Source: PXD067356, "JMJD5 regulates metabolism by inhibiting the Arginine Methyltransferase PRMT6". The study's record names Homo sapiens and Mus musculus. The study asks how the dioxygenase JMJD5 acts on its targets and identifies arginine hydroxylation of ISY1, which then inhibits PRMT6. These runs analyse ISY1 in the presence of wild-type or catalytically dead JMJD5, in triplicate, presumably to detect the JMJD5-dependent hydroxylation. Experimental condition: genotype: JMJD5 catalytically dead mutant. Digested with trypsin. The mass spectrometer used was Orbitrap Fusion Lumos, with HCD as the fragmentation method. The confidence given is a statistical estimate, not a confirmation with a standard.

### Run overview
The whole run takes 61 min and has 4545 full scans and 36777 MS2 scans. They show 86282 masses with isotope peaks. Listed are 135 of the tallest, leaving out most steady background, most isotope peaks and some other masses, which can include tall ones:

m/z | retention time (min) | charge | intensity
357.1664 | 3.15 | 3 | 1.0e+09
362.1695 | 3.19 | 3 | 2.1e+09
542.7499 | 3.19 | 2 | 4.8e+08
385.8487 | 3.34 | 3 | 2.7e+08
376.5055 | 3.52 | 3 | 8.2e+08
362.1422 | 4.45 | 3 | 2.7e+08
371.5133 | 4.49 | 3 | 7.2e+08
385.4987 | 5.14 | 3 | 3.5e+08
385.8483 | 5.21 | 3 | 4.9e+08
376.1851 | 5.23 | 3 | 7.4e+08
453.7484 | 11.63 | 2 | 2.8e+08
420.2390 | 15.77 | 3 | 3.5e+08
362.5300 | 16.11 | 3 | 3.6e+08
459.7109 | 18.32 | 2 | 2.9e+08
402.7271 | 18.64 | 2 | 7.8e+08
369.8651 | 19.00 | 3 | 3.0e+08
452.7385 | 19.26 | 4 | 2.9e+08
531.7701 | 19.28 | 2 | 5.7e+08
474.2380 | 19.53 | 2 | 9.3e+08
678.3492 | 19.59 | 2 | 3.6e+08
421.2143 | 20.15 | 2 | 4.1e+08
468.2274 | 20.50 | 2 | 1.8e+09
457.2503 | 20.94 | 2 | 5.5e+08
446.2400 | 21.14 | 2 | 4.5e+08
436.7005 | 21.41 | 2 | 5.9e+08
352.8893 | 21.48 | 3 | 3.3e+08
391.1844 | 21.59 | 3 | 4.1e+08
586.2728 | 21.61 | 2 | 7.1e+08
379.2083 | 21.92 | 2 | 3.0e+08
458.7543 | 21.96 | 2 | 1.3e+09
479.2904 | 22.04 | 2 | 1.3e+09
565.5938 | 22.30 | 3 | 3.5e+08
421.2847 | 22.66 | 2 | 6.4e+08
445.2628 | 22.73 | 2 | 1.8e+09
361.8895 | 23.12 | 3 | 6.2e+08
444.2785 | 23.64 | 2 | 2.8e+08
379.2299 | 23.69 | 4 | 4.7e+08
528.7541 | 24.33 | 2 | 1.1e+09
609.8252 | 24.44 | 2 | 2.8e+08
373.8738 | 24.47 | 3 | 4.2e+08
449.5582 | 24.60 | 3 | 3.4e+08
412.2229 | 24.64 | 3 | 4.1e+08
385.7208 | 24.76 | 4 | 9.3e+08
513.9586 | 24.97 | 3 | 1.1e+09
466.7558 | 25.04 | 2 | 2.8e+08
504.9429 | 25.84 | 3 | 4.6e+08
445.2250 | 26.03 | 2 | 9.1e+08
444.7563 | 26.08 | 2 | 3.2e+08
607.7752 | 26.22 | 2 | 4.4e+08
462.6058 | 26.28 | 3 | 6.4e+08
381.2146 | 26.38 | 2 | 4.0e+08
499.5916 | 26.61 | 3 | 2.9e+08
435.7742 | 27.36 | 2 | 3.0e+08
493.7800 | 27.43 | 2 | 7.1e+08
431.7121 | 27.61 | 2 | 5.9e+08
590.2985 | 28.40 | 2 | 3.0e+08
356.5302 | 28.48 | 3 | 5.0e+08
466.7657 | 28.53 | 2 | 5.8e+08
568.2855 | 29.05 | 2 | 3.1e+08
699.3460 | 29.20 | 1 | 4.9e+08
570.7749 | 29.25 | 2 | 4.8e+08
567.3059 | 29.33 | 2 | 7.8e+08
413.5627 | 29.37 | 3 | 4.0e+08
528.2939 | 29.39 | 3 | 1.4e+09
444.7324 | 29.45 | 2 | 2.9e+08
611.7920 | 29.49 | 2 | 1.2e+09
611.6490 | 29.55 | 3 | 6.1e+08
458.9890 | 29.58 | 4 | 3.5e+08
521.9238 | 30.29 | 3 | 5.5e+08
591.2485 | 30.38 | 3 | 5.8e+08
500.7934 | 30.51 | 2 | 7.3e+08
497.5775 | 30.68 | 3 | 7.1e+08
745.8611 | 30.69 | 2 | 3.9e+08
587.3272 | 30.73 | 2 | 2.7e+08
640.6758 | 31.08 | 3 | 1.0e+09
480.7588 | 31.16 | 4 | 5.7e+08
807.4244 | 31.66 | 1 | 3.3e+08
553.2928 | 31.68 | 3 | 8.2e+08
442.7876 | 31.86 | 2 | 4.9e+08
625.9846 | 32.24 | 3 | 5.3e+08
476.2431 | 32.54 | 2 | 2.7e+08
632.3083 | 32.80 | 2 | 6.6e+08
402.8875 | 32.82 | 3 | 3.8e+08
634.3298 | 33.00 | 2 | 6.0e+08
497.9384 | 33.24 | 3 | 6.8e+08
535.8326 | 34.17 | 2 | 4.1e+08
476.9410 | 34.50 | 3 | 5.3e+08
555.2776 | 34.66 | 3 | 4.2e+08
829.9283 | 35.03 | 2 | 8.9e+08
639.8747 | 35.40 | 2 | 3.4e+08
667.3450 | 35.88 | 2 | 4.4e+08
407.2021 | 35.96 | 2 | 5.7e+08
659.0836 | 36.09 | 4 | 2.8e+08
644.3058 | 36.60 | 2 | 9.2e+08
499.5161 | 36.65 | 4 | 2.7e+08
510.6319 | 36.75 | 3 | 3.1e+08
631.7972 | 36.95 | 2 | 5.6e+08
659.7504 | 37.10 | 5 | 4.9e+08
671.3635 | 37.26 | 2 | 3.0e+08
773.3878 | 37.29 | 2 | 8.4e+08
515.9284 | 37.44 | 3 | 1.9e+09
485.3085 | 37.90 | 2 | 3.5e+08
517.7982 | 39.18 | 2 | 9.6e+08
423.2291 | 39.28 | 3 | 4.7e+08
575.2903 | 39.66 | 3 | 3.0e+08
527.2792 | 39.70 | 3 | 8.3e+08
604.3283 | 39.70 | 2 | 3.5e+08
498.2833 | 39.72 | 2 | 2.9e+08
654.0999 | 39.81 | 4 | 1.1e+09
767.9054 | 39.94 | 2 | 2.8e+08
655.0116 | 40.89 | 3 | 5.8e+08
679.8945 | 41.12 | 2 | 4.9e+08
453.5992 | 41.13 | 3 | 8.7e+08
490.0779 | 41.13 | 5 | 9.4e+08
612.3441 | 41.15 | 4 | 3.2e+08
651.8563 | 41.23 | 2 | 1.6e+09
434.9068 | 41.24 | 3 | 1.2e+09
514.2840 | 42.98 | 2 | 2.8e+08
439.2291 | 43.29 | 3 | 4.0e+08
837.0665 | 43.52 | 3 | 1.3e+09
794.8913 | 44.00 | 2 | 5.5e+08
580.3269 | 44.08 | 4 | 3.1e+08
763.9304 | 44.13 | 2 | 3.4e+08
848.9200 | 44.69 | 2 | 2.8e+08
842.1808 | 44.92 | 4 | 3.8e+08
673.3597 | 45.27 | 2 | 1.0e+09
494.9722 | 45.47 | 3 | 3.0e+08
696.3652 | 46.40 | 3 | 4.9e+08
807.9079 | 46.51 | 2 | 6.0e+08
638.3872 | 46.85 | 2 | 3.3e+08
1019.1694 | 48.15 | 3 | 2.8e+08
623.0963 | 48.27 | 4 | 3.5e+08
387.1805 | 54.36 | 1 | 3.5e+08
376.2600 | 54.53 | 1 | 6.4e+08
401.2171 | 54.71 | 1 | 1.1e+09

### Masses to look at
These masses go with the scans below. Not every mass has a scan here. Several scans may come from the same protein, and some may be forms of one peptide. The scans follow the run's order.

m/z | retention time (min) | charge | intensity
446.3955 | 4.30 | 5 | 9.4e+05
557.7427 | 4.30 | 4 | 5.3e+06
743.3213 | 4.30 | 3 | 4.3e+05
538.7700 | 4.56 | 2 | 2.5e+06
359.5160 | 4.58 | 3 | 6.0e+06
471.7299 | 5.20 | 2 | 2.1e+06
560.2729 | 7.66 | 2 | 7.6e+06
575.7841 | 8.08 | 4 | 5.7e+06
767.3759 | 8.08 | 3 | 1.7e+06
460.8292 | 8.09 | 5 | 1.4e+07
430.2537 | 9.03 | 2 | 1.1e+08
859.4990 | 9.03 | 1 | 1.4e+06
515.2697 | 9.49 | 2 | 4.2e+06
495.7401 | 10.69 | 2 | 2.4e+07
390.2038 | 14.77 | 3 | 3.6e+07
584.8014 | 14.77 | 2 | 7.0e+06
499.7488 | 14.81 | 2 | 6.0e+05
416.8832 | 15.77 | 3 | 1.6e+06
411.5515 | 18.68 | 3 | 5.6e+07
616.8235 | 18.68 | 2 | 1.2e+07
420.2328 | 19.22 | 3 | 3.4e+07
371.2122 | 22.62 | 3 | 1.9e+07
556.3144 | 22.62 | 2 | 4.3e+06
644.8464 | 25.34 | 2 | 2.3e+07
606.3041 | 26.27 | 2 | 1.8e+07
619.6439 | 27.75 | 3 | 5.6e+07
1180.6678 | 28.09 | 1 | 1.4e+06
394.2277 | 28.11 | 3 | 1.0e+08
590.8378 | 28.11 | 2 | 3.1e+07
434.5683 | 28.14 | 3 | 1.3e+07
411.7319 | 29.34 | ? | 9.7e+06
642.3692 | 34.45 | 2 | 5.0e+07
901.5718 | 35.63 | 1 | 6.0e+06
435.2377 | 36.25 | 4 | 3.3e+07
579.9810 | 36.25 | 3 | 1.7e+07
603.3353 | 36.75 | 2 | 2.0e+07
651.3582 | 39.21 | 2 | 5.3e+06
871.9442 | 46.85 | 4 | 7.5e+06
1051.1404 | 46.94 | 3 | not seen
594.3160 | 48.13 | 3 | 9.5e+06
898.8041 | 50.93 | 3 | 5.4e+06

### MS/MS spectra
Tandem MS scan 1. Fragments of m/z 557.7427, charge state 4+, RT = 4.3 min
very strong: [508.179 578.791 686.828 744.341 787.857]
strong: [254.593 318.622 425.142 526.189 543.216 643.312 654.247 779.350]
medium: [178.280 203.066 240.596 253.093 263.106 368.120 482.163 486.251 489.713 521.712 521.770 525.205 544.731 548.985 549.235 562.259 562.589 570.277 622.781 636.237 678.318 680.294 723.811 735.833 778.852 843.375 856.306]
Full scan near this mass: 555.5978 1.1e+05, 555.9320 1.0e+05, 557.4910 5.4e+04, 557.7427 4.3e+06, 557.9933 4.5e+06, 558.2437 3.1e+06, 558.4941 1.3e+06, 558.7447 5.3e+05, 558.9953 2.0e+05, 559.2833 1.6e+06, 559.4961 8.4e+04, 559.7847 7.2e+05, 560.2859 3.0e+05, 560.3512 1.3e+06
Peak assignments: 486.251 y8 2+, 521.770 y9 2+ +A, 578.791 y10 2+ +N, 643.312 y11 2+ +E, 686.828 y12 2+ +S, 744.341 y13 2+ +D, 787.857 y14 2+ +S, 253.093 b2 +HD, 368.120 b3 +D, 425.142 b4 +G, 526.189 b5 +T, 654.247 b6 +Q, 856.306 b8 +SD, 570.277 y10-NH3 2+, 678.318 y12-NH3 2+, 735.833 y13-NH3 2+, 778.852 y14-H2O 2+, 779.350 y14-NH3 2+, 843.375 y15-NH3 2+, 508.179 b5-H2O, 254.593 b5-H2O 2+, 636.237 b6-H2O, 318.622 b6-H2O 2+, 203.066 internal-SD
Match: HDDGTQSDSENAGAHRRC[+57.0215]SK (confident, 99%)

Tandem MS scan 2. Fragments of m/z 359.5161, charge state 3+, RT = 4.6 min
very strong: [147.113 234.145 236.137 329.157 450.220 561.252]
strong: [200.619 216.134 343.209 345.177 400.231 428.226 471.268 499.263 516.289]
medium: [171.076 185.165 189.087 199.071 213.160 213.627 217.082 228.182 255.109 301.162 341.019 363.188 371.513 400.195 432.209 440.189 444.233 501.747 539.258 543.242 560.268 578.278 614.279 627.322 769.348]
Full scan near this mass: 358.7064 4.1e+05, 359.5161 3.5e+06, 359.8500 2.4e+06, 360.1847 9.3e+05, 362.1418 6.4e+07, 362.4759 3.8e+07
Peak assignments: 147.113 y1 +K, 234.145 y2 +S, 363.188 y3 +E, 450.220 y4 +S, 578.278 y5 +Q, 329.157 b3 +GDR, 428.226 b4 +V, 499.263 b5 +A, 627.322 b6 +Q, 216.134 y2-H2O, 345.177 y3-H2O, 432.209 y4-H2O, 560.268 y5-H2O, 561.252 y5-NH3, 444.233 y8-NH3 2+, 501.747 y9-NH3 2+, 301.162 a3, 400.231 a4, 471.268 a5, 189.087 internal-SE-CO, 199.071 internal-SE-H2O, 217.082 internal-SE
Match: GDRVAQSESK (confident, 99%)

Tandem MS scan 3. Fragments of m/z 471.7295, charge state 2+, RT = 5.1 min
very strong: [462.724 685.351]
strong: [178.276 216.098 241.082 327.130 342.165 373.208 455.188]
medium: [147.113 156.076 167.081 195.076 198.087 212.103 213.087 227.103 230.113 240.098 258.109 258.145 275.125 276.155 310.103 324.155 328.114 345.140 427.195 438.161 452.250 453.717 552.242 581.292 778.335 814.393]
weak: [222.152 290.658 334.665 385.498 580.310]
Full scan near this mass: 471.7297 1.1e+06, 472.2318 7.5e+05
Peak assignments: 147.113 y1 +K, 276.155 y2 +E, 373.208 y3 +P, 685.351 y6 +SQP, 814.393 y7 +E, 258.109 b2 +QE, 345.140 b3 +S, 258.145 y2-H2O, 452.250 y4-H2O, 580.310 y5-H2O, 581.292 y5-NH3, 290.658 y5-H2O 2+, 334.665 y6-NH3 2+, 240.098 b2-H2O, 241.082 b2-NH3, 327.130 b3-H2O, 328.114 b3-NH3, 455.188 b4-H2O, 552.242 b5-H2O, 778.335 b7-H2O, 230.113 a2, 462.724 prec-H2O 2+, 198.087 internal-SQ-H2O, 216.098 internal-SQ, 227.103 internal-PE, 324.155 internal-PPE
Match: QESQPPEK (confident, 99%)

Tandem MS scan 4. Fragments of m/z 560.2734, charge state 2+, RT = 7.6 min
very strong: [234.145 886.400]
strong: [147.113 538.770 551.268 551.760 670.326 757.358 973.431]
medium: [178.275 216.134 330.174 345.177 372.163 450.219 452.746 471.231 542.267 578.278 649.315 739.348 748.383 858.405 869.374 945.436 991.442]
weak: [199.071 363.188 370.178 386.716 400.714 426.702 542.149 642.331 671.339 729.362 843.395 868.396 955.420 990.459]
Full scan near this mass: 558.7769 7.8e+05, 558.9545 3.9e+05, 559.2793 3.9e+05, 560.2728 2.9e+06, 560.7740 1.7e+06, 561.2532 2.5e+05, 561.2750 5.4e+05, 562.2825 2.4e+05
Against scan 2, the neutral mass is about 43.01 Da heavier. Recurring here: that scan's y1, y2, y3, y4 and y5. Moved by the same mass: scan 2's b3 to 372.163, b4 to 471.231, b5 to 542.267, b6 to 670.326.
Peak assignments: 147.113 y1 +K, 234.145 y2 +S, 363.188 y3 +E, 450.219 y4 +S, 578.278 y5 +Q, 649.315 y6 +A, 748.383 y7 +V, 452.746 y8 2+ +R, 372.163 b3 +[+43.0058]-GDR, 471.231 b4 +V, 542.267 b5 +A, 670.326 b6 +Q, 757.358 b7 +S, 886.400 b8 +E, 973.431 b9 +S, 216.134 y2-H2O, 345.177 y3-H2O, 739.348 b7-H2O, 370.178 b7-H2O 2+, 868.396 b8-H2O, 869.374 b8-NH3, 955.420 b9-H2O, 642.331 a6, 729.362 a7, 858.405 a8, 945.436 a9, 551.268 prec-H2O 2+, 551.760 prec-NH3 2+
Match: [+43.0058]-GDRVAQSESK (fairly confident, 90%)

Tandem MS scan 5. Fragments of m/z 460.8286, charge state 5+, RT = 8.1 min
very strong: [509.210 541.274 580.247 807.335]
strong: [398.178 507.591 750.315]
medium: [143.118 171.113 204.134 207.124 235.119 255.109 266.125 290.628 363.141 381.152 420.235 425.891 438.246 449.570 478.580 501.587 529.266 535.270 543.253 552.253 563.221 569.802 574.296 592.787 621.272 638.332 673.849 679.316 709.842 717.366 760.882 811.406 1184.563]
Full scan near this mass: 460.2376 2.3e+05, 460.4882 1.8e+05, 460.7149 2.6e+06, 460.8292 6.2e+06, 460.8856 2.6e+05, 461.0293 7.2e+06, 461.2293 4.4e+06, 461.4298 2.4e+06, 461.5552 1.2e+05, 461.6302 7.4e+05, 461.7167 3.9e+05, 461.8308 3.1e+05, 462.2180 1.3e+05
Peak assignments: 204.134 y2 +GK, 438.246 y4 +PH, 569.802 y11 2+, 638.332 y12 2+ +H, 425.891 y12 3+, 673.849 y13 2+ +A, 449.570 y13 3+, 717.366 y14 2+ +S, 478.580 y14 3+, 760.882 y15 2+ +S, 507.591 y15 3+, 811.406 y16 2+ +T, 541.274 y16 3+, 574.296 y17 3+ +V, 266.125 b2 +HQ, 381.152 b3 +D, 509.210 b4 +Q, 255.109 b4 2+, 580.247 b5 +A, 290.628 b5 2+, 679.316 b6 +V, 420.235 y4-H2O, 363.141 b3-H2O, 563.221 b5-NH3, 552.253 a5, 143.118 internal-AV-CO, 171.113 internal-AV, 207.124 internal-PH-CO, 235.119 internal-PH
Match: HQDQAVTSSAHHRGGHGVPHGK (confident, 99%)

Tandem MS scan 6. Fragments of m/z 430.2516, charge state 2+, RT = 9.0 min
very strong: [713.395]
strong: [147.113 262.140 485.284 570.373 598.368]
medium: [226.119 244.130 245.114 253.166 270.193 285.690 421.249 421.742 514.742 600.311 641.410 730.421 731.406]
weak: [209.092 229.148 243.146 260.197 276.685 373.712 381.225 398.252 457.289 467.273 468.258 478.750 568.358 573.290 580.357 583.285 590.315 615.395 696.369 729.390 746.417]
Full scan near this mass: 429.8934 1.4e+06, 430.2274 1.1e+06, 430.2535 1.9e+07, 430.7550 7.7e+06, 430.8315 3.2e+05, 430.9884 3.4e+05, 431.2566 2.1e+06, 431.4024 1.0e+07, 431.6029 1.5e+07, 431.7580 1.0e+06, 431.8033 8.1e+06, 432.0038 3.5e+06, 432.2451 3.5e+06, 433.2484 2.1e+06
Peak assignments: 147.113 y1 +K, 262.140 y2 +D, 590.315 y5 +QSI, 746.417 y6 +R, 373.712 y6 2+, 270.193 b2 +IR, 398.252 b3 +Q, 485.284 b4 +S, 243.146 b4 2+, 598.368 b5 +I, 713.395 b6 +D, 244.130 y2-H2O, 245.114 y2-NH3, 573.290 y5-NH3, 729.390 y6-NH3, 253.166 b2-NH3, 381.225 b3-NH3, 467.273 b4-H2O, 468.258 b4-NH3, 580.357 b5-H2O, 696.369 b6-NH3, 457.289 a4, 570.373 a5, 421.249 prec-H2O 2+, 421.742 prec-NH3 2+
Match: IRQSIDK (confident, 99%)

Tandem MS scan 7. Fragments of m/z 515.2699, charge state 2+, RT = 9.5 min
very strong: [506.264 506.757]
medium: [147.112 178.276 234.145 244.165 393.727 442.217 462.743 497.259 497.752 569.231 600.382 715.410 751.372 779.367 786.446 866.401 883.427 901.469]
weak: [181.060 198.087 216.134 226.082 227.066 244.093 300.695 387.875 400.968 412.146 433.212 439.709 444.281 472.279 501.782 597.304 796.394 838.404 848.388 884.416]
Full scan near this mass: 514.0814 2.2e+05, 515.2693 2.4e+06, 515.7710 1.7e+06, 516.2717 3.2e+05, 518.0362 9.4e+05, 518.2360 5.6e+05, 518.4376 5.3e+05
Peak assignments: 147.112 y1 +K, 234.145 y2 +S, 444.281 y4 +PL, 600.382 y5 +R, 300.695 y5 2+, 715.410 y6 +D, 786.446 y7 +A, 393.727 y7 2+, 901.469 y8 +D, 244.093 b2 +QD, 796.394 b7, 883.427 b8 +S, 442.217 b8 2+, 216.134 y2-H2O, 226.082 b2-H2O, 227.066 b2-NH3, 412.146 b4-H2O, 569.231 b5-NH3, 779.367 b7-NH3, 866.401 b8-NH3, 433.212 b8-H2O 2+, 506.264 prec-H2O 2+, 506.757 prec-NH3 2+
Match: QDADRPLSK (confident, 99%)

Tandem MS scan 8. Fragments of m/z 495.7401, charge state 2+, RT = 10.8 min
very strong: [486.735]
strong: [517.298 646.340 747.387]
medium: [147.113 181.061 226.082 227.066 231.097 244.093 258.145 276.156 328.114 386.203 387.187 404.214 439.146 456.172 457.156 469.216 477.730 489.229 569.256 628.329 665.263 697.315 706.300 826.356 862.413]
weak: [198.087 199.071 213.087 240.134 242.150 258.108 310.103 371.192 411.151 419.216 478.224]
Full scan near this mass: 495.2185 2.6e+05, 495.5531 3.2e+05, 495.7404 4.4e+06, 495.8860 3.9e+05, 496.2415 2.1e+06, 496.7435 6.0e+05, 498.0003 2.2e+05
Peak assignments: 147.113 y1 +K, 276.156 y2 +E, 404.214 y3 +Q, 517.298 y4 +L, 646.340 y5 +E, 747.387 y6 +T, 862.413 y7 +D, 244.093 b2 +QD, 258.145 y2-H2O, 386.203 y3-H2O, 387.187 y3-NH3, 628.329 y5-H2O, 226.082 b2-H2O, 227.066 b2-NH3, 328.114 b3-NH3, 456.172 b4-H2O, 457.156 b4-NH3, 569.256 b5-H2O, 697.315 b6-H2O, 826.356 b7-H2O, 486.735 prec-H2O 2+, 213.087 internal-TE-H2O, 231.097 internal-TE, 242.150 internal-LQ, 258.108 internal-QE, 371.192 internal-ELQ
Match: QDTELQEK (confident, 99%)

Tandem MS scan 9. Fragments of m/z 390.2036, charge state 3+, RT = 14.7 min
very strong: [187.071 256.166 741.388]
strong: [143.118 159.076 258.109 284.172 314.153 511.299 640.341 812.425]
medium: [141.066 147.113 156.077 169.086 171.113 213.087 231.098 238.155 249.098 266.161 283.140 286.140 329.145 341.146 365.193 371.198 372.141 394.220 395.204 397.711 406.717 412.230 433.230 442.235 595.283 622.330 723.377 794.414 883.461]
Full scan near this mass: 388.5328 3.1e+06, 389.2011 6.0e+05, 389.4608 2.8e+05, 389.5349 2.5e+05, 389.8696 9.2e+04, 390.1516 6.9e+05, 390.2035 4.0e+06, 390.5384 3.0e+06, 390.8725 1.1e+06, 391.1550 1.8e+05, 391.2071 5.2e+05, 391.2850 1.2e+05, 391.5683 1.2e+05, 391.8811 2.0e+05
Peak assignments: 147.113 y1 +K, 284.172 y2 +H, 412.230 y3 +Q, 511.299 y4 +V, 640.341 y5 +E, 741.388 y6 +T, 371.198 y6 2+, 812.425 y7 +A, 406.717 y7 2+, 883.461 y8 +A, 442.235 y8 2+, 171.113 b2 +VA, 286.140 b3 +D, 266.161 y2-H2O, 394.220 y3-H2O, 395.204 y3-NH3, 622.330 y5-H2O, 723.377 y6-H2O, 794.414 y7-H2O, 397.711 y7-H2O 2+, 433.230 y8-H2O 2+, 143.118 a2, 159.076 internal-AD-CO, 187.071 internal-AD, 213.087 internal-TE-H2O, 231.098 internal-TE, 258.109 internal-ADA, 329.145 internal-ADAA, 365.193 internal-VQH
Match: VADAATEVQHK (confident, 99%)

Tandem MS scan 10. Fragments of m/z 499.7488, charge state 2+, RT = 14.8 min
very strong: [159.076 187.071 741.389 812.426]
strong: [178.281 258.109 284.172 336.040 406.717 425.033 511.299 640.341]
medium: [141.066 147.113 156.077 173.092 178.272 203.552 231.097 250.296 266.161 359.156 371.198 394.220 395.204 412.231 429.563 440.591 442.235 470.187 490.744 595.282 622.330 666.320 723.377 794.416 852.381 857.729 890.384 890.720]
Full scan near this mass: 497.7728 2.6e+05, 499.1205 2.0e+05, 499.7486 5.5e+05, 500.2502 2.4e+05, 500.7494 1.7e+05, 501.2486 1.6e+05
Compared with scan 9, this peptide measures about 170.11 Da lighter. The two peak together, so the shorter may have broken off the longer in the ion source. Shared peaks include scan 9's y3, y4, y5, y6, y6 2+, y7, y7 2+ and y8 2+.
Peak assignments: 147.113 y1 +K, 284.172 y2 +H, 412.231 y3 +Q, 511.299 y4 +V, 640.341 y5 +E, 741.389 y6 +T, 371.198 y6 2+, 812.426 y7 +A, 406.717 y7 2+, 442.235 y8 2+ +A, 187.071 b2 +DA, 258.109 b3 +A, 359.156 b4 +T, 852.381 b8, 266.161 y2-H2O, 394.220 y3-H2O, 395.204 y3-NH3, 622.330 y5-H2O, 723.377 y6-H2O, 794.416 y7-H2O, 470.187 b5-H2O, 159.076 a2, 490.744 prec-H2O 2+, 173.092 internal-AT, 231.097 internal-TE
Match: DAATEVQHK (confident, 99%)

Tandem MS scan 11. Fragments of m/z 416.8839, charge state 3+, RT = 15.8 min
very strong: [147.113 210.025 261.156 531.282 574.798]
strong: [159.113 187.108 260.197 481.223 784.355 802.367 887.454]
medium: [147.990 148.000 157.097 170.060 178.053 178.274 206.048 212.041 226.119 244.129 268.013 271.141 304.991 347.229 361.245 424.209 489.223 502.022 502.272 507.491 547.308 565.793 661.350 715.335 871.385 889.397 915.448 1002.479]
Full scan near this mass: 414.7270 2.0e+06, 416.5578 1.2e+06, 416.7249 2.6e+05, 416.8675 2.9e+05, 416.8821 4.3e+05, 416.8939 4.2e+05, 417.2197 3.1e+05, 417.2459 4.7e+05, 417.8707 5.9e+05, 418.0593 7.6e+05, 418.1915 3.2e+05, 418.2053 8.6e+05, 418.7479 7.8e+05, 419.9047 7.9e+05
Peak assignments: 147.113 y1 +K, 260.197 y2 +L, 361.245 y3 +T, 547.308 y5 +GE, 661.350 y6 +N, 489.223 b4
Match: M[+15.9949]NRAVNGETLK (confident, 99%)

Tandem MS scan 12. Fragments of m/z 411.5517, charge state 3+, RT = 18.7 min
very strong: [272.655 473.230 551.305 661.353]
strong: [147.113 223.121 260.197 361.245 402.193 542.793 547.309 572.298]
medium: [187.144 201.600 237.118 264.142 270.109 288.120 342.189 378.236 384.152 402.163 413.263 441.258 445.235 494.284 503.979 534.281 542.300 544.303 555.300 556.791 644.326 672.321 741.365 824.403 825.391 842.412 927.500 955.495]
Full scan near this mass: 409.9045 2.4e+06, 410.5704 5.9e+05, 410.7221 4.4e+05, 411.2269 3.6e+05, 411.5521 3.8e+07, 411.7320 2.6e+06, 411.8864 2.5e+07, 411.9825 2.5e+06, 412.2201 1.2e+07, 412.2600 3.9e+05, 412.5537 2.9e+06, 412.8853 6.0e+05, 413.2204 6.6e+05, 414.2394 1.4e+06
Against scan 11, this peptide measures about 16.00 Da lighter. The peaks in common include scan 11's y1, y2, y3, y5 and y6. Moved by the same mass: scan 11's b4 to 473.230.
Peak assignments: 147.113 y1 +K, 260.197 y2 +L, 361.245 y3 +T, 547.309 y5 +GE, 661.353 y6 +N, 494.284 y9 2+ +RAV, 551.305 y10 2+ +N, 402.193 b3 +MNR, 201.600 b3 2+, 473.230 b4 +A, 237.118 b4 2+, 572.298 b5 +V, 644.326 y6-NH3, 542.300 y10-H2O 2+, 542.793 y10-NH3 2+, 445.235 a4, 544.303 a5, 270.109 internal-GET-H2O, 288.120 internal-GET, 342.189 internal-NRA, 402.163 internal-NGET, 441.258 internal-NRAV
Match: MNRAVNGETLK (confident, 99%)

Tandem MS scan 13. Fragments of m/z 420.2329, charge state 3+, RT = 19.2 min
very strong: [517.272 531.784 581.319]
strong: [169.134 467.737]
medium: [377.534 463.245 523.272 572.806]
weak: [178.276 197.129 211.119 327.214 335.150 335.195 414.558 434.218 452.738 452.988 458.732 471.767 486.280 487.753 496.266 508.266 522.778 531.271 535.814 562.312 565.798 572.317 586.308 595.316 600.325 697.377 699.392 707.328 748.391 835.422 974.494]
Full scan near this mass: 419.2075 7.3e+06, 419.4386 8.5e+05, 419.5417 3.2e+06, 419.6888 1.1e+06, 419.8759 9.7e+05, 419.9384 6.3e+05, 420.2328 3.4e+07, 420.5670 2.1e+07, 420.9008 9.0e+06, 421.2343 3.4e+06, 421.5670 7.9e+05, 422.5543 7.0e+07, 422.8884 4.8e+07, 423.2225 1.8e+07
Peak assignments: 463.245 y3 +C[+57.0215]RK, 562.312 y4 +V, 748.391 y5 +W, 835.422 y6 +S, 496.266 y7 2+ +R, 531.784 y8 2+ +A, 581.319 y9 2+ +V, 197.129 b2 +PV, 697.377 b6, 974.494 y7-NH3, 487.753 y7-NH3 2+, 522.778 y8-H2O 2+, 523.272 y8-NH3 2+, 572.317 y9-H2O 2+, 572.806 y9-NH3 2+, 169.134 a2, 414.558 prec-NH3 3+, 327.214 internal-VAR
Match: PVARSWVC[+57.0215]RK (confident, 99%)

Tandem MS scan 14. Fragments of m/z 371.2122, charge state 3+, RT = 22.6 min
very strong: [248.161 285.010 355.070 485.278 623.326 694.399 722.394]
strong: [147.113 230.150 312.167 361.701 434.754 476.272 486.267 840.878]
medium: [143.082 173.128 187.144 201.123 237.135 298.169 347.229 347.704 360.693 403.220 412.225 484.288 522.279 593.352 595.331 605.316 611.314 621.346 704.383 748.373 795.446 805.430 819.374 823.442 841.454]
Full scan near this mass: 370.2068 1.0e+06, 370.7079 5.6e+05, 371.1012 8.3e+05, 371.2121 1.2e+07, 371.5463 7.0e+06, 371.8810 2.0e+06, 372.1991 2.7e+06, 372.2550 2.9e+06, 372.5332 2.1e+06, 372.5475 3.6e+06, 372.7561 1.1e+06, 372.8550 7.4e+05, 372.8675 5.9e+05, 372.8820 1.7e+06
Peak assignments: 147.113 y1 +K, 248.161 y2 +T, 347.229 y3 +V, 484.288 y4 +H, 434.754 y7 2+ +IRD, 485.278 y8 2+ +T, 143.082 b1 +[+43.0058]-V, 230.150 y2-H2O, 476.272 y8-H2O 2+, 611.314 b5-NH3, 748.373 b6-NH3, 486.267 internal-TIRD, 522.279 internal-IRDH
Match: [+43.0058]-VTIRDHVTK (fairly confident, 85%)

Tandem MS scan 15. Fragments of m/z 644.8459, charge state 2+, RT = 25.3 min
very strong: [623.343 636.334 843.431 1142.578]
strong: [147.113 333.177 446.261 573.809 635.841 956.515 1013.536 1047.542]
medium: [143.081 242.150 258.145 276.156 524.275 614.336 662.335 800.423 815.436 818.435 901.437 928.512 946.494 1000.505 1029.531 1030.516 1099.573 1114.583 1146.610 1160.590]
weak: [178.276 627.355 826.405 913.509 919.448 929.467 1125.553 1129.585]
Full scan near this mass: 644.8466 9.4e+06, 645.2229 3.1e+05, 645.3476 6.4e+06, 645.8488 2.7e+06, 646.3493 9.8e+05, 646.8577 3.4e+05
Peak assignments: 147.113 y1 +K, 276.156 y2 +E, 333.177 y3 +G, 446.261 y4 +I, 662.335 y6 +SE, 818.435 y7 +R, 946.494 y8 +Q, 1047.542 y9 +T, 524.275 y9 2+, 1146.610 y10 +V, 573.809 y10 2+, 143.081 b1 +[+43.0058]-V, 242.150 b2 +V, 627.355 b5 +TQR, 843.431 b7 +SE, 956.515 b8 +I, 1013.536 b9 +G, 1142.578 b10 +E, 258.145 y2-H2O, 800.423 y7-H2O, 929.467 y8-NH3, 1029.531 y9-H2O, 1030.516 y9-NH3, 1129.585 y10-NH3, 826.405 b7-NH3, 1125.553 b10-NH3, 815.436 a7, 1114.583 a10, 635.841 prec-H2O 2+, 636.334 prec-NH3 2+
Match: [+43.0058]-VVTQRSEIGEK (fairly confident, 90%)

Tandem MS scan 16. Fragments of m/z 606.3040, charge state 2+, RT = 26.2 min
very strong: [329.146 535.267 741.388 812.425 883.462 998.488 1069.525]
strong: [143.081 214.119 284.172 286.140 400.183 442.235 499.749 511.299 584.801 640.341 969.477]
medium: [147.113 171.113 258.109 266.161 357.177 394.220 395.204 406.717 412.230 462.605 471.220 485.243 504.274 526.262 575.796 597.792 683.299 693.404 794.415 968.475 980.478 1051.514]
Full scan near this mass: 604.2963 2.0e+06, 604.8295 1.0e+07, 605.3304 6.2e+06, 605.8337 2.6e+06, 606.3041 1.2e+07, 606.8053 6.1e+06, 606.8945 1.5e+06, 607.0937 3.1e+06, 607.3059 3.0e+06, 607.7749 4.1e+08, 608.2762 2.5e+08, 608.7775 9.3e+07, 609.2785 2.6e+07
Against scan 9, the neutral mass is about 43.00 Da heavier. Recurring here: scan 9's y3, y4, y5, y6, y7, y7 2+, y8 and y8 2+. Shifted by that mass: that scan's b2 to 214.119, b3 to 329.146.
Peak assignments: 147.113 y1 +K, 284.172 y2 +H, 412.230 y3 +Q, 511.299 y4 +V, 640.341 y5 +E, 741.388 y6 +T, 812.425 y7 +A, 406.717 y7 2+, 883.462 y8 +A, 442.235 y8 2+, 998.488 y9 +D, 499.749 y9 2+, 1069.525 y10 +A, 535.267 y10 2+, 143.081 b1 +[+43.0058]-V, 214.119 b2 +A, 329.146 b3 +D, 400.183 b4 +A, 471.220 b5 +A, 266.161 y2-H2O, 394.220 y3-H2O, 395.204 y3-NH3, 794.415 y7-H2O, 980.478 y9-H2O, 1051.514 y10-H2O, 526.262 y10-H2O 2+, 683.299 b7-H2O, 597.792 prec-NH3 2+, 258.109 internal-ADA, 357.177 internal-EVQ
Match: [+43.0058]-VADAATEVQHK (fairly confident, 90%)

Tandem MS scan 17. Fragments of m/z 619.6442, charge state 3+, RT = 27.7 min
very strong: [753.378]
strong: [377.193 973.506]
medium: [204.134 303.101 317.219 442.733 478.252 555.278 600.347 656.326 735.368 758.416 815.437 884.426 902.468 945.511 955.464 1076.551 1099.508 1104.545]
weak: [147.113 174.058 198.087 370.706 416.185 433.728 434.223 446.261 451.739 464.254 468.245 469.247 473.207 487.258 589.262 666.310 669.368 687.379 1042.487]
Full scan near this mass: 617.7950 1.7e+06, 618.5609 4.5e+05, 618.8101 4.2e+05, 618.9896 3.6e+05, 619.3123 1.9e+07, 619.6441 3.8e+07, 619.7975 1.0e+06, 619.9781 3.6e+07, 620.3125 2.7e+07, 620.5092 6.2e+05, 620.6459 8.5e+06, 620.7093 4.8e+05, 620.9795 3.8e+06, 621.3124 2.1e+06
Peak assignments: 147.113 y1 +K, 468.245 y4 +SSF, 555.278 y5 +S, 656.326 y6 +T, 753.378 y7 +P, 377.193 y7 2+, 884.426 y8 +M, 955.464 y9 +A, 1042.487 y10 +S, 1099.508 y11 +G, 600.347 b5, 687.379 b6 +S, 758.416 b7 +A, 815.437 b8 +G, 902.468 b9 +S, 451.739 b9 2+, 973.506 b10 +A, 487.258 b10 2+, 1104.545 b11 +M, 735.368 y7-H2O, 669.368 b6-H2O, 370.706 b7-H2O 2+, 442.733 b9-H2O 2+, 478.252 b10-H2O 2+, 945.511 a10, 1076.551 a11
Match: TTRLQSAGSAMPTSSSFK (confident, 99%)

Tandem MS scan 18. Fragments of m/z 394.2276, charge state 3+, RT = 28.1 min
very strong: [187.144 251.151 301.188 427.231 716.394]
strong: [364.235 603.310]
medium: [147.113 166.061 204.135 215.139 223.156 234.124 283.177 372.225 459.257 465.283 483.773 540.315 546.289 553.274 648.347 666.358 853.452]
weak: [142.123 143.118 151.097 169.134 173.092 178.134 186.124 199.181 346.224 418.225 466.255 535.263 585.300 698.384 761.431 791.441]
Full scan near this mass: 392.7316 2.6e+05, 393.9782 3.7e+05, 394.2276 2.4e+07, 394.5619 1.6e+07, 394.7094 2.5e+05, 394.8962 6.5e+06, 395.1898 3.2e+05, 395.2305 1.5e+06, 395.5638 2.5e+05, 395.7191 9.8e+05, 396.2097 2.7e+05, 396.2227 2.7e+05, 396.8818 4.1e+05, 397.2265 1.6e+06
Peak assignments: 147.113 y1 +K, 204.135 y2 +G, 301.188 y3 +P, 151.097 y3 2+, 372.225 y4 +A, 459.257 y5 +S, 546.289 y6 +S, 603.310 y7 +G, 716.394 y8 +L, 853.452 y9 +H, 427.231 y9 2+, 483.773 y10 2+ +L, 540.315 y11 2+ +L, 215.139 b2 +TL, 465.283 b4 +LH, 186.124 y2-H2O, 283.177 y3-H2O, 585.300 y7-H2O, 698.384 y8-H2O, 418.225 y9-H2O 2+, 791.441 b8-H2O, 187.144 a2, 223.156 internal-LH-CO, 251.151 internal-LH, 364.235 internal-LLH
Match: TLLHLGSSAPGK (confident, 99%)

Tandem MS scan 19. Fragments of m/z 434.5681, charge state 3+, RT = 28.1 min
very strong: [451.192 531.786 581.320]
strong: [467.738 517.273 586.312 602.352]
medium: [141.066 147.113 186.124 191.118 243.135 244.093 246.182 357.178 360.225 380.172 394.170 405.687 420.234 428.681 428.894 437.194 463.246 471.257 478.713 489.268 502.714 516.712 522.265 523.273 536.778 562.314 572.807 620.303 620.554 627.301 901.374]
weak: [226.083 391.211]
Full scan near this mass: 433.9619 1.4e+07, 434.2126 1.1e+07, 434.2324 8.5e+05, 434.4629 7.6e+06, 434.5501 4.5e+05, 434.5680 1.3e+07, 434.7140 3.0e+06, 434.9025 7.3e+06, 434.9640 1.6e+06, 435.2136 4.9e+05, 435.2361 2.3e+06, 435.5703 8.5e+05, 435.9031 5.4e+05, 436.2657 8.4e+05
Compared with scan 13, the neutral mass is about 43.01 Da heavier. The peaks in common include that scan's y3, y4, y8 2+ and y9 2+.
Peak assignments: 147.113 y1 +K, 463.246 y3 +C[+57.0215]R, 562.314 y4 +V, 531.786 y8 2+, 581.320 y9 2+ +V, 141.066 b1 +[+43.0058]-P, 420.234 b7 2+, 523.273 y8-NH3 2+, 572.807 y9-NH3 2+, 428.894 prec-NH3 3+
Match: [+43.0058]-PVARSWVC[+57.0215]RK (leaning, 80%)

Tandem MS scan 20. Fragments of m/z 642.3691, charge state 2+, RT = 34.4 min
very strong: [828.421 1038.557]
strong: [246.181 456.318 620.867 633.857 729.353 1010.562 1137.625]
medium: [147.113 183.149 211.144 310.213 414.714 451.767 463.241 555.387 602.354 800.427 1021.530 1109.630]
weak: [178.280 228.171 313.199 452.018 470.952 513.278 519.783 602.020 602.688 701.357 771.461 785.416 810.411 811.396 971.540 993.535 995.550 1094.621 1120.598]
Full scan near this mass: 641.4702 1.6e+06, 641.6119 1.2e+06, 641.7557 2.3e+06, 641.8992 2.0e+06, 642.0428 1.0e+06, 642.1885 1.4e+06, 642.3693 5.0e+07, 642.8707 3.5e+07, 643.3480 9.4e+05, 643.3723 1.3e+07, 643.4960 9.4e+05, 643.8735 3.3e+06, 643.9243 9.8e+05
Peak assignments: 147.113 y1 +K, 246.181 y2 +V, 456.318 y4 +PI, 555.387 y5 +V, 771.461 y7 +SE, 971.540 y9 +AE, 313.199 b2 +[+43.0058]-LR, 513.278 b4 +AE, 729.353 b6 +SE, 828.421 b7 +V, 414.714 b7 2+, 463.241 b8 2+ +P, 1038.557 b9 +I, 519.783 b9 2+, 1137.625 b10 +V, 228.171 y2-H2O, 1109.630 y10-H2O, 810.411 b7-H2O, 811.396 b7-NH3, 1021.530 b9-NH3, 1120.598 b10-NH3, 701.357 a6, 800.427 a7, 1010.562 a9, 633.857 prec-NH3 2+, 183.149 internal-PI-CO, 211.144 internal-PI, 310.213 internal-VPI
Match: [+43.0058]-LRAESEVPIVK (leaning, 80%)

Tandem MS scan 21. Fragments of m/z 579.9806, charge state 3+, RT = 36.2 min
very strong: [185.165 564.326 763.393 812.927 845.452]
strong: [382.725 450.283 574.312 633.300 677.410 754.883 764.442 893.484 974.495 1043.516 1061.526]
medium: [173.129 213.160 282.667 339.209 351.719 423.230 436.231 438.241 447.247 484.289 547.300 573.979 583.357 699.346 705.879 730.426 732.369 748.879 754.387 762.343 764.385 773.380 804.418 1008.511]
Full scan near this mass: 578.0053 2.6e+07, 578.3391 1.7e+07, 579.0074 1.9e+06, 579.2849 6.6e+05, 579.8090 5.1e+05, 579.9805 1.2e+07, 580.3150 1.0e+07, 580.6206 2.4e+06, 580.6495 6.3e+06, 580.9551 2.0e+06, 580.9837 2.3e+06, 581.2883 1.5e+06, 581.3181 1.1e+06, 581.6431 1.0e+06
Peak assignments: 450.283 y3 +FRK, 564.326 y4 +N, 282.667 y4 2+, 677.410 y5 +L, 339.209 y5 2+, 764.442 y6 +S, 382.725 y6 2+, 893.484 y7 +E, 447.247 y7 2+, 1008.511 y8 +D, 705.879 y11 2+ +RVF, 763.393 y12 2+ +D, 812.927 y13 2+ +V, 213.160 b2 +LV, 484.289 b4 +DR, 583.357 b5 +V, 730.426 b6 +F, 845.452 b7 +D, 423.230 b7 2+, 974.495 b8 +E, 1061.526 b9 +S, 547.300 y4-NH3, 438.241 y7-H2O 2+, 754.387 y12-H2O 2+, 754.883 y12-NH3 2+, 804.418 y13-NH3 2+, 1043.516 b9-H2O, 185.165 a2, 573.979 prec-H2O 3+, 574.312 prec-NH3 3+
Match: LVDRVFDESLNFRK (confident, 99%)

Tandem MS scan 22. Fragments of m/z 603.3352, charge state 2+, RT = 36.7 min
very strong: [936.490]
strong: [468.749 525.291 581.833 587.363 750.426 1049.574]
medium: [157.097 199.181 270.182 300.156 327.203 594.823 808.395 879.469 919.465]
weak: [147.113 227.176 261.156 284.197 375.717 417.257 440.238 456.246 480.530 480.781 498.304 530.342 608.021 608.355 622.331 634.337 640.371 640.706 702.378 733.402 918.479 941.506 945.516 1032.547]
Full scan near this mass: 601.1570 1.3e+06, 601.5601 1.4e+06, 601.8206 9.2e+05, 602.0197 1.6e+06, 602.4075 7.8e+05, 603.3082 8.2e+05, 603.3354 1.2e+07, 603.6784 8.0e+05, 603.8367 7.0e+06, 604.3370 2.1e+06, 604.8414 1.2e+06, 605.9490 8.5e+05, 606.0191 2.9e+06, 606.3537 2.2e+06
Peak assignments: 147.113 y1 +K, 261.156 y2 +N, 417.257 y3 +R, 530.342 y4 +L, 587.363 y5 +G, 750.426 y6 +Y, 375.717 y6 2+, 879.469 y7 +E, 440.238 y7 2+, 936.490 y8 +G, 468.749 y8 2+, 1049.574 y9 +I, 525.291 y9 2+, 157.097 b1 +[+43.0058]-L, 270.182 b2 +I, 327.203 b3 +G, 456.246 b4 +E, 945.516 b8, 733.402 y6-NH3, 918.479 y8-H2O, 919.465 y8-NH3, 1032.547 y9-NH3, 594.823 prec-NH3 2+, 300.156 internal-IGE
Match: [+43.0058]-LIGEYGLRNK (leaning, 80%)

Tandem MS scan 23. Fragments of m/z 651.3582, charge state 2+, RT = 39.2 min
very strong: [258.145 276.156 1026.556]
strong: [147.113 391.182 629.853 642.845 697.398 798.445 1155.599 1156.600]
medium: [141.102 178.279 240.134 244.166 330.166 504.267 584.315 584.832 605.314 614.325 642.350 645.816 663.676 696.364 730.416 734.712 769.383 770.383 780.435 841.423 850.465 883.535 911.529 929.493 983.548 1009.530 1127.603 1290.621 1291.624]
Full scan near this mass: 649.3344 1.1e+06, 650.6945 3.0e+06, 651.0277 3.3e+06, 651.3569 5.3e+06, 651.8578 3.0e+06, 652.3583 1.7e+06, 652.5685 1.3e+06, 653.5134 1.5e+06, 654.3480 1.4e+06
Peak assignments: 147.113 y1 +K, 276.156 y2 +E, 391.182 y3 +D, 504.267 y4 +L, 605.314 y5 +T, 584.315 b5, 697.398 b6 +L, 798.445 b7 +T, 911.529 b8 +L, 1026.556 b9 +D, 1155.599 b10 +E, 258.145 y2-H2O, 780.435 b7-H2O, 1009.530 b9-NH3, 883.535 a8, 1127.603 a10, 642.350 prec-H2O 2+, 642.845 prec-NH3 2+, 330.166 internal-TLD, 1156.600 b10 iso1
Match: [+43.0058]-AARELLTLDEK (leaning, 65%)

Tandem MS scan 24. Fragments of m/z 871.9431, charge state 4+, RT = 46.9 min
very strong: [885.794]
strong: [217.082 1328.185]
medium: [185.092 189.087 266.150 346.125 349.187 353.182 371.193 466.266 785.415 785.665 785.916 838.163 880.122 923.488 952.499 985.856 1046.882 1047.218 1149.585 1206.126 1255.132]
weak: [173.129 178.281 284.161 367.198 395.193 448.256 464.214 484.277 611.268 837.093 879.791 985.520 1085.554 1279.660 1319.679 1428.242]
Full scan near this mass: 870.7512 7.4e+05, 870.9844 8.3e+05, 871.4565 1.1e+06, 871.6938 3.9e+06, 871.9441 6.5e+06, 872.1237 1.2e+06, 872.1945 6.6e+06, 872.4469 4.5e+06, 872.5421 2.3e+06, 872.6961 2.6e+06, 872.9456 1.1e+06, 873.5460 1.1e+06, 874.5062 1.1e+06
Peak assignments: 1085.554 y20 2+, 1149.585 y21 2+ +Q, 1206.126 y22 2+ +L, 1279.660 y23 2+ +F, 1328.185 y24 2+ +P, 885.794 y24 3+, 923.488 y25 3+ +I, 1428.242 y26 2+ +S, 952.499 y26 3+, 985.520 y27 3+ +V, 1046.882 y29 3+ +PS, 785.415 y29 4+, 217.082 b2 +SE, 346.125 b3 +E, 1319.679 y24-NH3 2+, 611.268 b6-H2O, 189.087 a2, 185.092 internal-PS, 266.150 internal-PSV-H2O, 284.161 internal-PSV, 371.193 internal-PSVS, 484.277 internal-PSVSI, 785.665 y29 4+ iso1, 785.916 y29 4+ iso2, 985.856 y27 3+ iso1, 1047.218 y29 3+ iso1
Match: SEEPSVSIPFLQTALLRSSGSLGHRPSQEMDK with an M+1 precursor (fairly confident, 90%)

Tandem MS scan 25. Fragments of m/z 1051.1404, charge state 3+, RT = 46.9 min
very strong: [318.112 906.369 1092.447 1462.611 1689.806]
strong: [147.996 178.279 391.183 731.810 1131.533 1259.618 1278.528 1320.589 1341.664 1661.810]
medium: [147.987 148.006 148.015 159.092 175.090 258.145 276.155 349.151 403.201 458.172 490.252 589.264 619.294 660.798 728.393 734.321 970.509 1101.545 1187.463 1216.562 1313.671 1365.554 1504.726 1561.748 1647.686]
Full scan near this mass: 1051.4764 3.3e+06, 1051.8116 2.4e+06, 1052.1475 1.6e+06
Peak assignments: 276.155 y2 +EK, 391.183 y3 +D, 490.252 y4 +V, 619.294 y5 +E, 734.321 y6 +D, 906.369 y8 +GD, 1092.447 y9 +W, 1278.528 y10 +W, 1365.554 y11 +S, 1462.611 y12 +P, 731.810 y12 2+, 1647.686 y14 +GQ, 1216.562 y21 2+, 318.112 b3 +AMD, 589.264 b6 +ISA, 1131.533 b11, 1341.664 b13 +PL, 1504.726 b14 +Y, 1561.748 b15 +G, 1689.806 b16 +Q, 258.145 y2-H2O, 175.090 a2, 1313.671 a13, 1661.810 a16, 349.151 internal-YGQ, 403.201 internal-ISAM, 159.092 immonium W
Match: AMDISAMPRGTPLYGQPSWWGDDEVDEK (confident, 99%)

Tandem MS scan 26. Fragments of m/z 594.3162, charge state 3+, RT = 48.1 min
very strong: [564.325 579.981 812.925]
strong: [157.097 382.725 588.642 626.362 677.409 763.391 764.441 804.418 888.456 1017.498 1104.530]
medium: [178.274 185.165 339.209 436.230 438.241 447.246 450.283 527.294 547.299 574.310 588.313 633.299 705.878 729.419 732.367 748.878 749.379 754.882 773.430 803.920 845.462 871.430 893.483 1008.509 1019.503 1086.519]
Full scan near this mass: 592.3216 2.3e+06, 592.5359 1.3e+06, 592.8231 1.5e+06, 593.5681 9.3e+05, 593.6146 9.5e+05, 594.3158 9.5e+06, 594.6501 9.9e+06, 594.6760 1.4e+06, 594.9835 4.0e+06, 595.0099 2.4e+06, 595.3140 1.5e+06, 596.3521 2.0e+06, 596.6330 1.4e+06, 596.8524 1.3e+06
Relative to scan 21, the neutral mass is about 43.01 Da heavier. The peaks in common include scan 21's y6, y6 2+, y7, y7 2+, y8, y11 2+, y12 2+ and y13 2+. Shifted by that mass: that scan's b4 to 527.294, b5 to 626.362, b6 to 773.430, b7 to 888.456, b8 to 1017.498.
Peak assignments: 450.283 y3 +FRK, 564.325 y4 +N, 677.409 y5 +L, 339.209 y5 2+, 764.441 y6 +S, 382.725 y6 2+, 893.483 y7 +E, 447.246 y7 2+, 1008.509 y8 +D, 705.878 y11 2+ +RVF, 763.391 y12 2+ +D, 812.925 y13 2+ +V, 157.097 b1 +[+43.0058]-L, 527.294 b4 +VDR, 626.362 b5 +V, 773.430 b6 +F, 888.456 b7 +D, 1017.498 b8 +E, 1104.530 b9 +S, 547.299 y4-NH3, 438.241 y7-H2O 2+, 754.882 y12-NH3 2+, 803.920 y13-H2O 2+, 804.418 y13-NH3 2+, 871.430 b7-NH3, 1086.519 b9-H2O, 588.313 prec-H2O 3+, 588.642 prec-NH3 3+
Match: [+43.0058]-LVDRVFDESLNFRK (fairly confident, 85%)

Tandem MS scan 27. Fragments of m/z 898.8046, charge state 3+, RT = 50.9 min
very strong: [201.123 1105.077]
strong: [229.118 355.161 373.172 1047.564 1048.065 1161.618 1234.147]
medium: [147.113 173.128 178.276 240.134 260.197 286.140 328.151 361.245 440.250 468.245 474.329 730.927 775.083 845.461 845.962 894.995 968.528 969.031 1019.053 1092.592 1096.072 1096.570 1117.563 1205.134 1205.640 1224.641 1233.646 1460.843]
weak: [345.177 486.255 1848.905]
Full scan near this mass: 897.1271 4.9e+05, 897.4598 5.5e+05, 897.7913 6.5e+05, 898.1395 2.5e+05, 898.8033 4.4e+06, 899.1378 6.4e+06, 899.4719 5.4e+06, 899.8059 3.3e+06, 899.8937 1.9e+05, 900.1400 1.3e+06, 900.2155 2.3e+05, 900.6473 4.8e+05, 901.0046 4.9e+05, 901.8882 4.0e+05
Peak assignments: 147.113 y1 +K, 260.197 y2 +L, 361.245 y3 +T, 474.329 y4 +I, 1092.592 y9, 1460.843 y12 +VRI, 730.927 y12 2+, 845.461 y14 2+ +ND, 894.995 y15 2+ +V, 968.528 y16 2+ +F, 1019.053 y17 2+ +T, 1047.564 y18 2+ +G, 1105.077 y19 2+ +N[+0.9840], 1161.618 y20 2+ +L, 1205.134 y21 2+ +S, 1233.646 y22 2+ +G, 229.118 b2 +DL, 286.140 b3 +G, 373.172 b4 +S, 486.255 b5 +L, 1096.072 y19-H2O 2+, 1096.570 y19-NH3 2+, 1224.641 y22-H2O 2+, 355.161 b4-H2O, 468.245 b5-H2O, 201.123 a2, 345.177 a4, 845.962 y14 2+ iso1, 969.031 y16 2+ iso1, 1048.065 y18 2+ iso1, 1205.640 y21 2+ iso1, 1234.147 y22 2+ iso1
Match: DLGSLN[+0.9840]GTFVNDVRIPEQTYITLK (confident, 98%)

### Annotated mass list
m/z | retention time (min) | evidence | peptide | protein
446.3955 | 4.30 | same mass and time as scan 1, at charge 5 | HDDGTQSDSENAGAHRRC[+57.0215]SK | CEP170
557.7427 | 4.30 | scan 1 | HDDGTQSDSENAGAHRRC[+57.0215]SK | CEP170
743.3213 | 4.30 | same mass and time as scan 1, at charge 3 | HDDGTQSDSENAGAHRRC[+57.0215]SK | CEP170
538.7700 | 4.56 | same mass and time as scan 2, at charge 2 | GDRVAQSESK | CEP170
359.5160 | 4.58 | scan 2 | GDRVAQSESK | CEP170
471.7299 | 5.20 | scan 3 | QESQPPEK | CEP170
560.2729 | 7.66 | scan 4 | [+43.0058]-GDRVAQSESK | CEP170
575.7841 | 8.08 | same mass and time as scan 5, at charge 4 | HQDQAVTSSAHHRGGHGVPHGK | CEP170
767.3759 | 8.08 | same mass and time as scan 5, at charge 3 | HQDQAVTSSAHHRGGHGVPHGK | CEP170
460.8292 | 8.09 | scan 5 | HQDQAVTSSAHHRGGHGVPHGK | CEP170
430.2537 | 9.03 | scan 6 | IRQSIDK | CEP170 (or a close relative)
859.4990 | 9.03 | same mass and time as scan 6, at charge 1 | IRQSIDK | CEP170 (or a close relative)
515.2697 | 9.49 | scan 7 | QDADRPLSK | CEP170
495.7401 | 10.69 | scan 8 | QDTELQEK | CEP170
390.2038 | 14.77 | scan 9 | VADAATEVQHK | CEP170
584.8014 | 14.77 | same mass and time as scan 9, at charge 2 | VADAATEVQHK | CEP170
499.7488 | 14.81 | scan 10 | DAATEVQHK | CEP170
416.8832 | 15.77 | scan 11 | M[+15.9949]NRAVNGETLK | CEP170
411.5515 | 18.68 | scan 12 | MNRAVNGETLK | CEP170
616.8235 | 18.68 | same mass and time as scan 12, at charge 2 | MNRAVNGETLK | CEP170
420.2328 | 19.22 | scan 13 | PVARSWVC[+57.0215]RK | RPS9
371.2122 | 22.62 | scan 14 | [+43.0058]-VTIRDHVTK | CEP170
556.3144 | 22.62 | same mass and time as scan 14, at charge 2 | [+43.0058]-VTIRDHVTK | CEP170
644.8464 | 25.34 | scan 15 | [+43.0058]-VVTQRSEIGEK | CEP170
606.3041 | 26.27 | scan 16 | [+43.0058]-VADAATEVQHK | CEP170
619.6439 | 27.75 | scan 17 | TTRLQSAGSAMPTSSSFK | CEP170
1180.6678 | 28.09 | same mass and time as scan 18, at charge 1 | TLLHLGSSAPGK | CEP170
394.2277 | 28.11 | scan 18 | TLLHLGSSAPGK | CEP170
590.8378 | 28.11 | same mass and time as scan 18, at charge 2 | TLLHLGSSAPGK | CEP170
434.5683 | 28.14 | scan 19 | [+43.0058]-PVARSWVC[+57.0215]RK (uncertain) | RPS9, if the peptide is right
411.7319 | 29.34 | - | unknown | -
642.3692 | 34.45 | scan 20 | [+43.0058]-LRAESEVPIVK (uncertain) | CEP170 (or a close relative), if the peptide is right
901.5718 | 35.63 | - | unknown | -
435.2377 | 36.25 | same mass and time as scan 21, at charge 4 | LVDRVFDESLNFRK | CEP170
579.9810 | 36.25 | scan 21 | LVDRVFDESLNFRK | CEP170
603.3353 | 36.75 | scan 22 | [+43.0058]-LIGEYGLRNK (uncertain) | RPS9, if the peptide is right
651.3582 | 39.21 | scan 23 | [+43.0058]-AARELLTLDEK (uncertain) | RPS9, if the peptide is right
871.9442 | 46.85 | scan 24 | SEEPSVSIPFLQTALLRSSGSLGHRPSQEMDK with an M+1 precursor | CEP170
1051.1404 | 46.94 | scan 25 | AMDISAMPRGTPLYGQPSWWGDDEVDEK | CEP170
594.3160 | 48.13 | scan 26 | [+43.0058]-LVDRVFDESLNFRK | CEP170
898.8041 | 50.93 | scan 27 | DLGSLN[+0.9840]GTFVNDVRIPEQTYITLK | CEP170

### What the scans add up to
- Scans 1, 2, 3, 4, 5, 6, 7, 8, 9, 10, 11, 12, 14, 15, 16, 17, 18, 21, 24, 25, 26 and 27: 18 peptides of Centrosomal protein of 170 kDa (CEP170, Q5SW79). These scans cover residues 59-82, 143-153, 164-191, 292-300, 373-392, 419-440, 446-477, 662-680, 692-711, 718-729, 783-790, 799-808, 1265-1282, 1354-1367 and 1428-1434 of its 1584 residues. 1 of the peptides could also come from a close relative. Scan 20 may belong here too.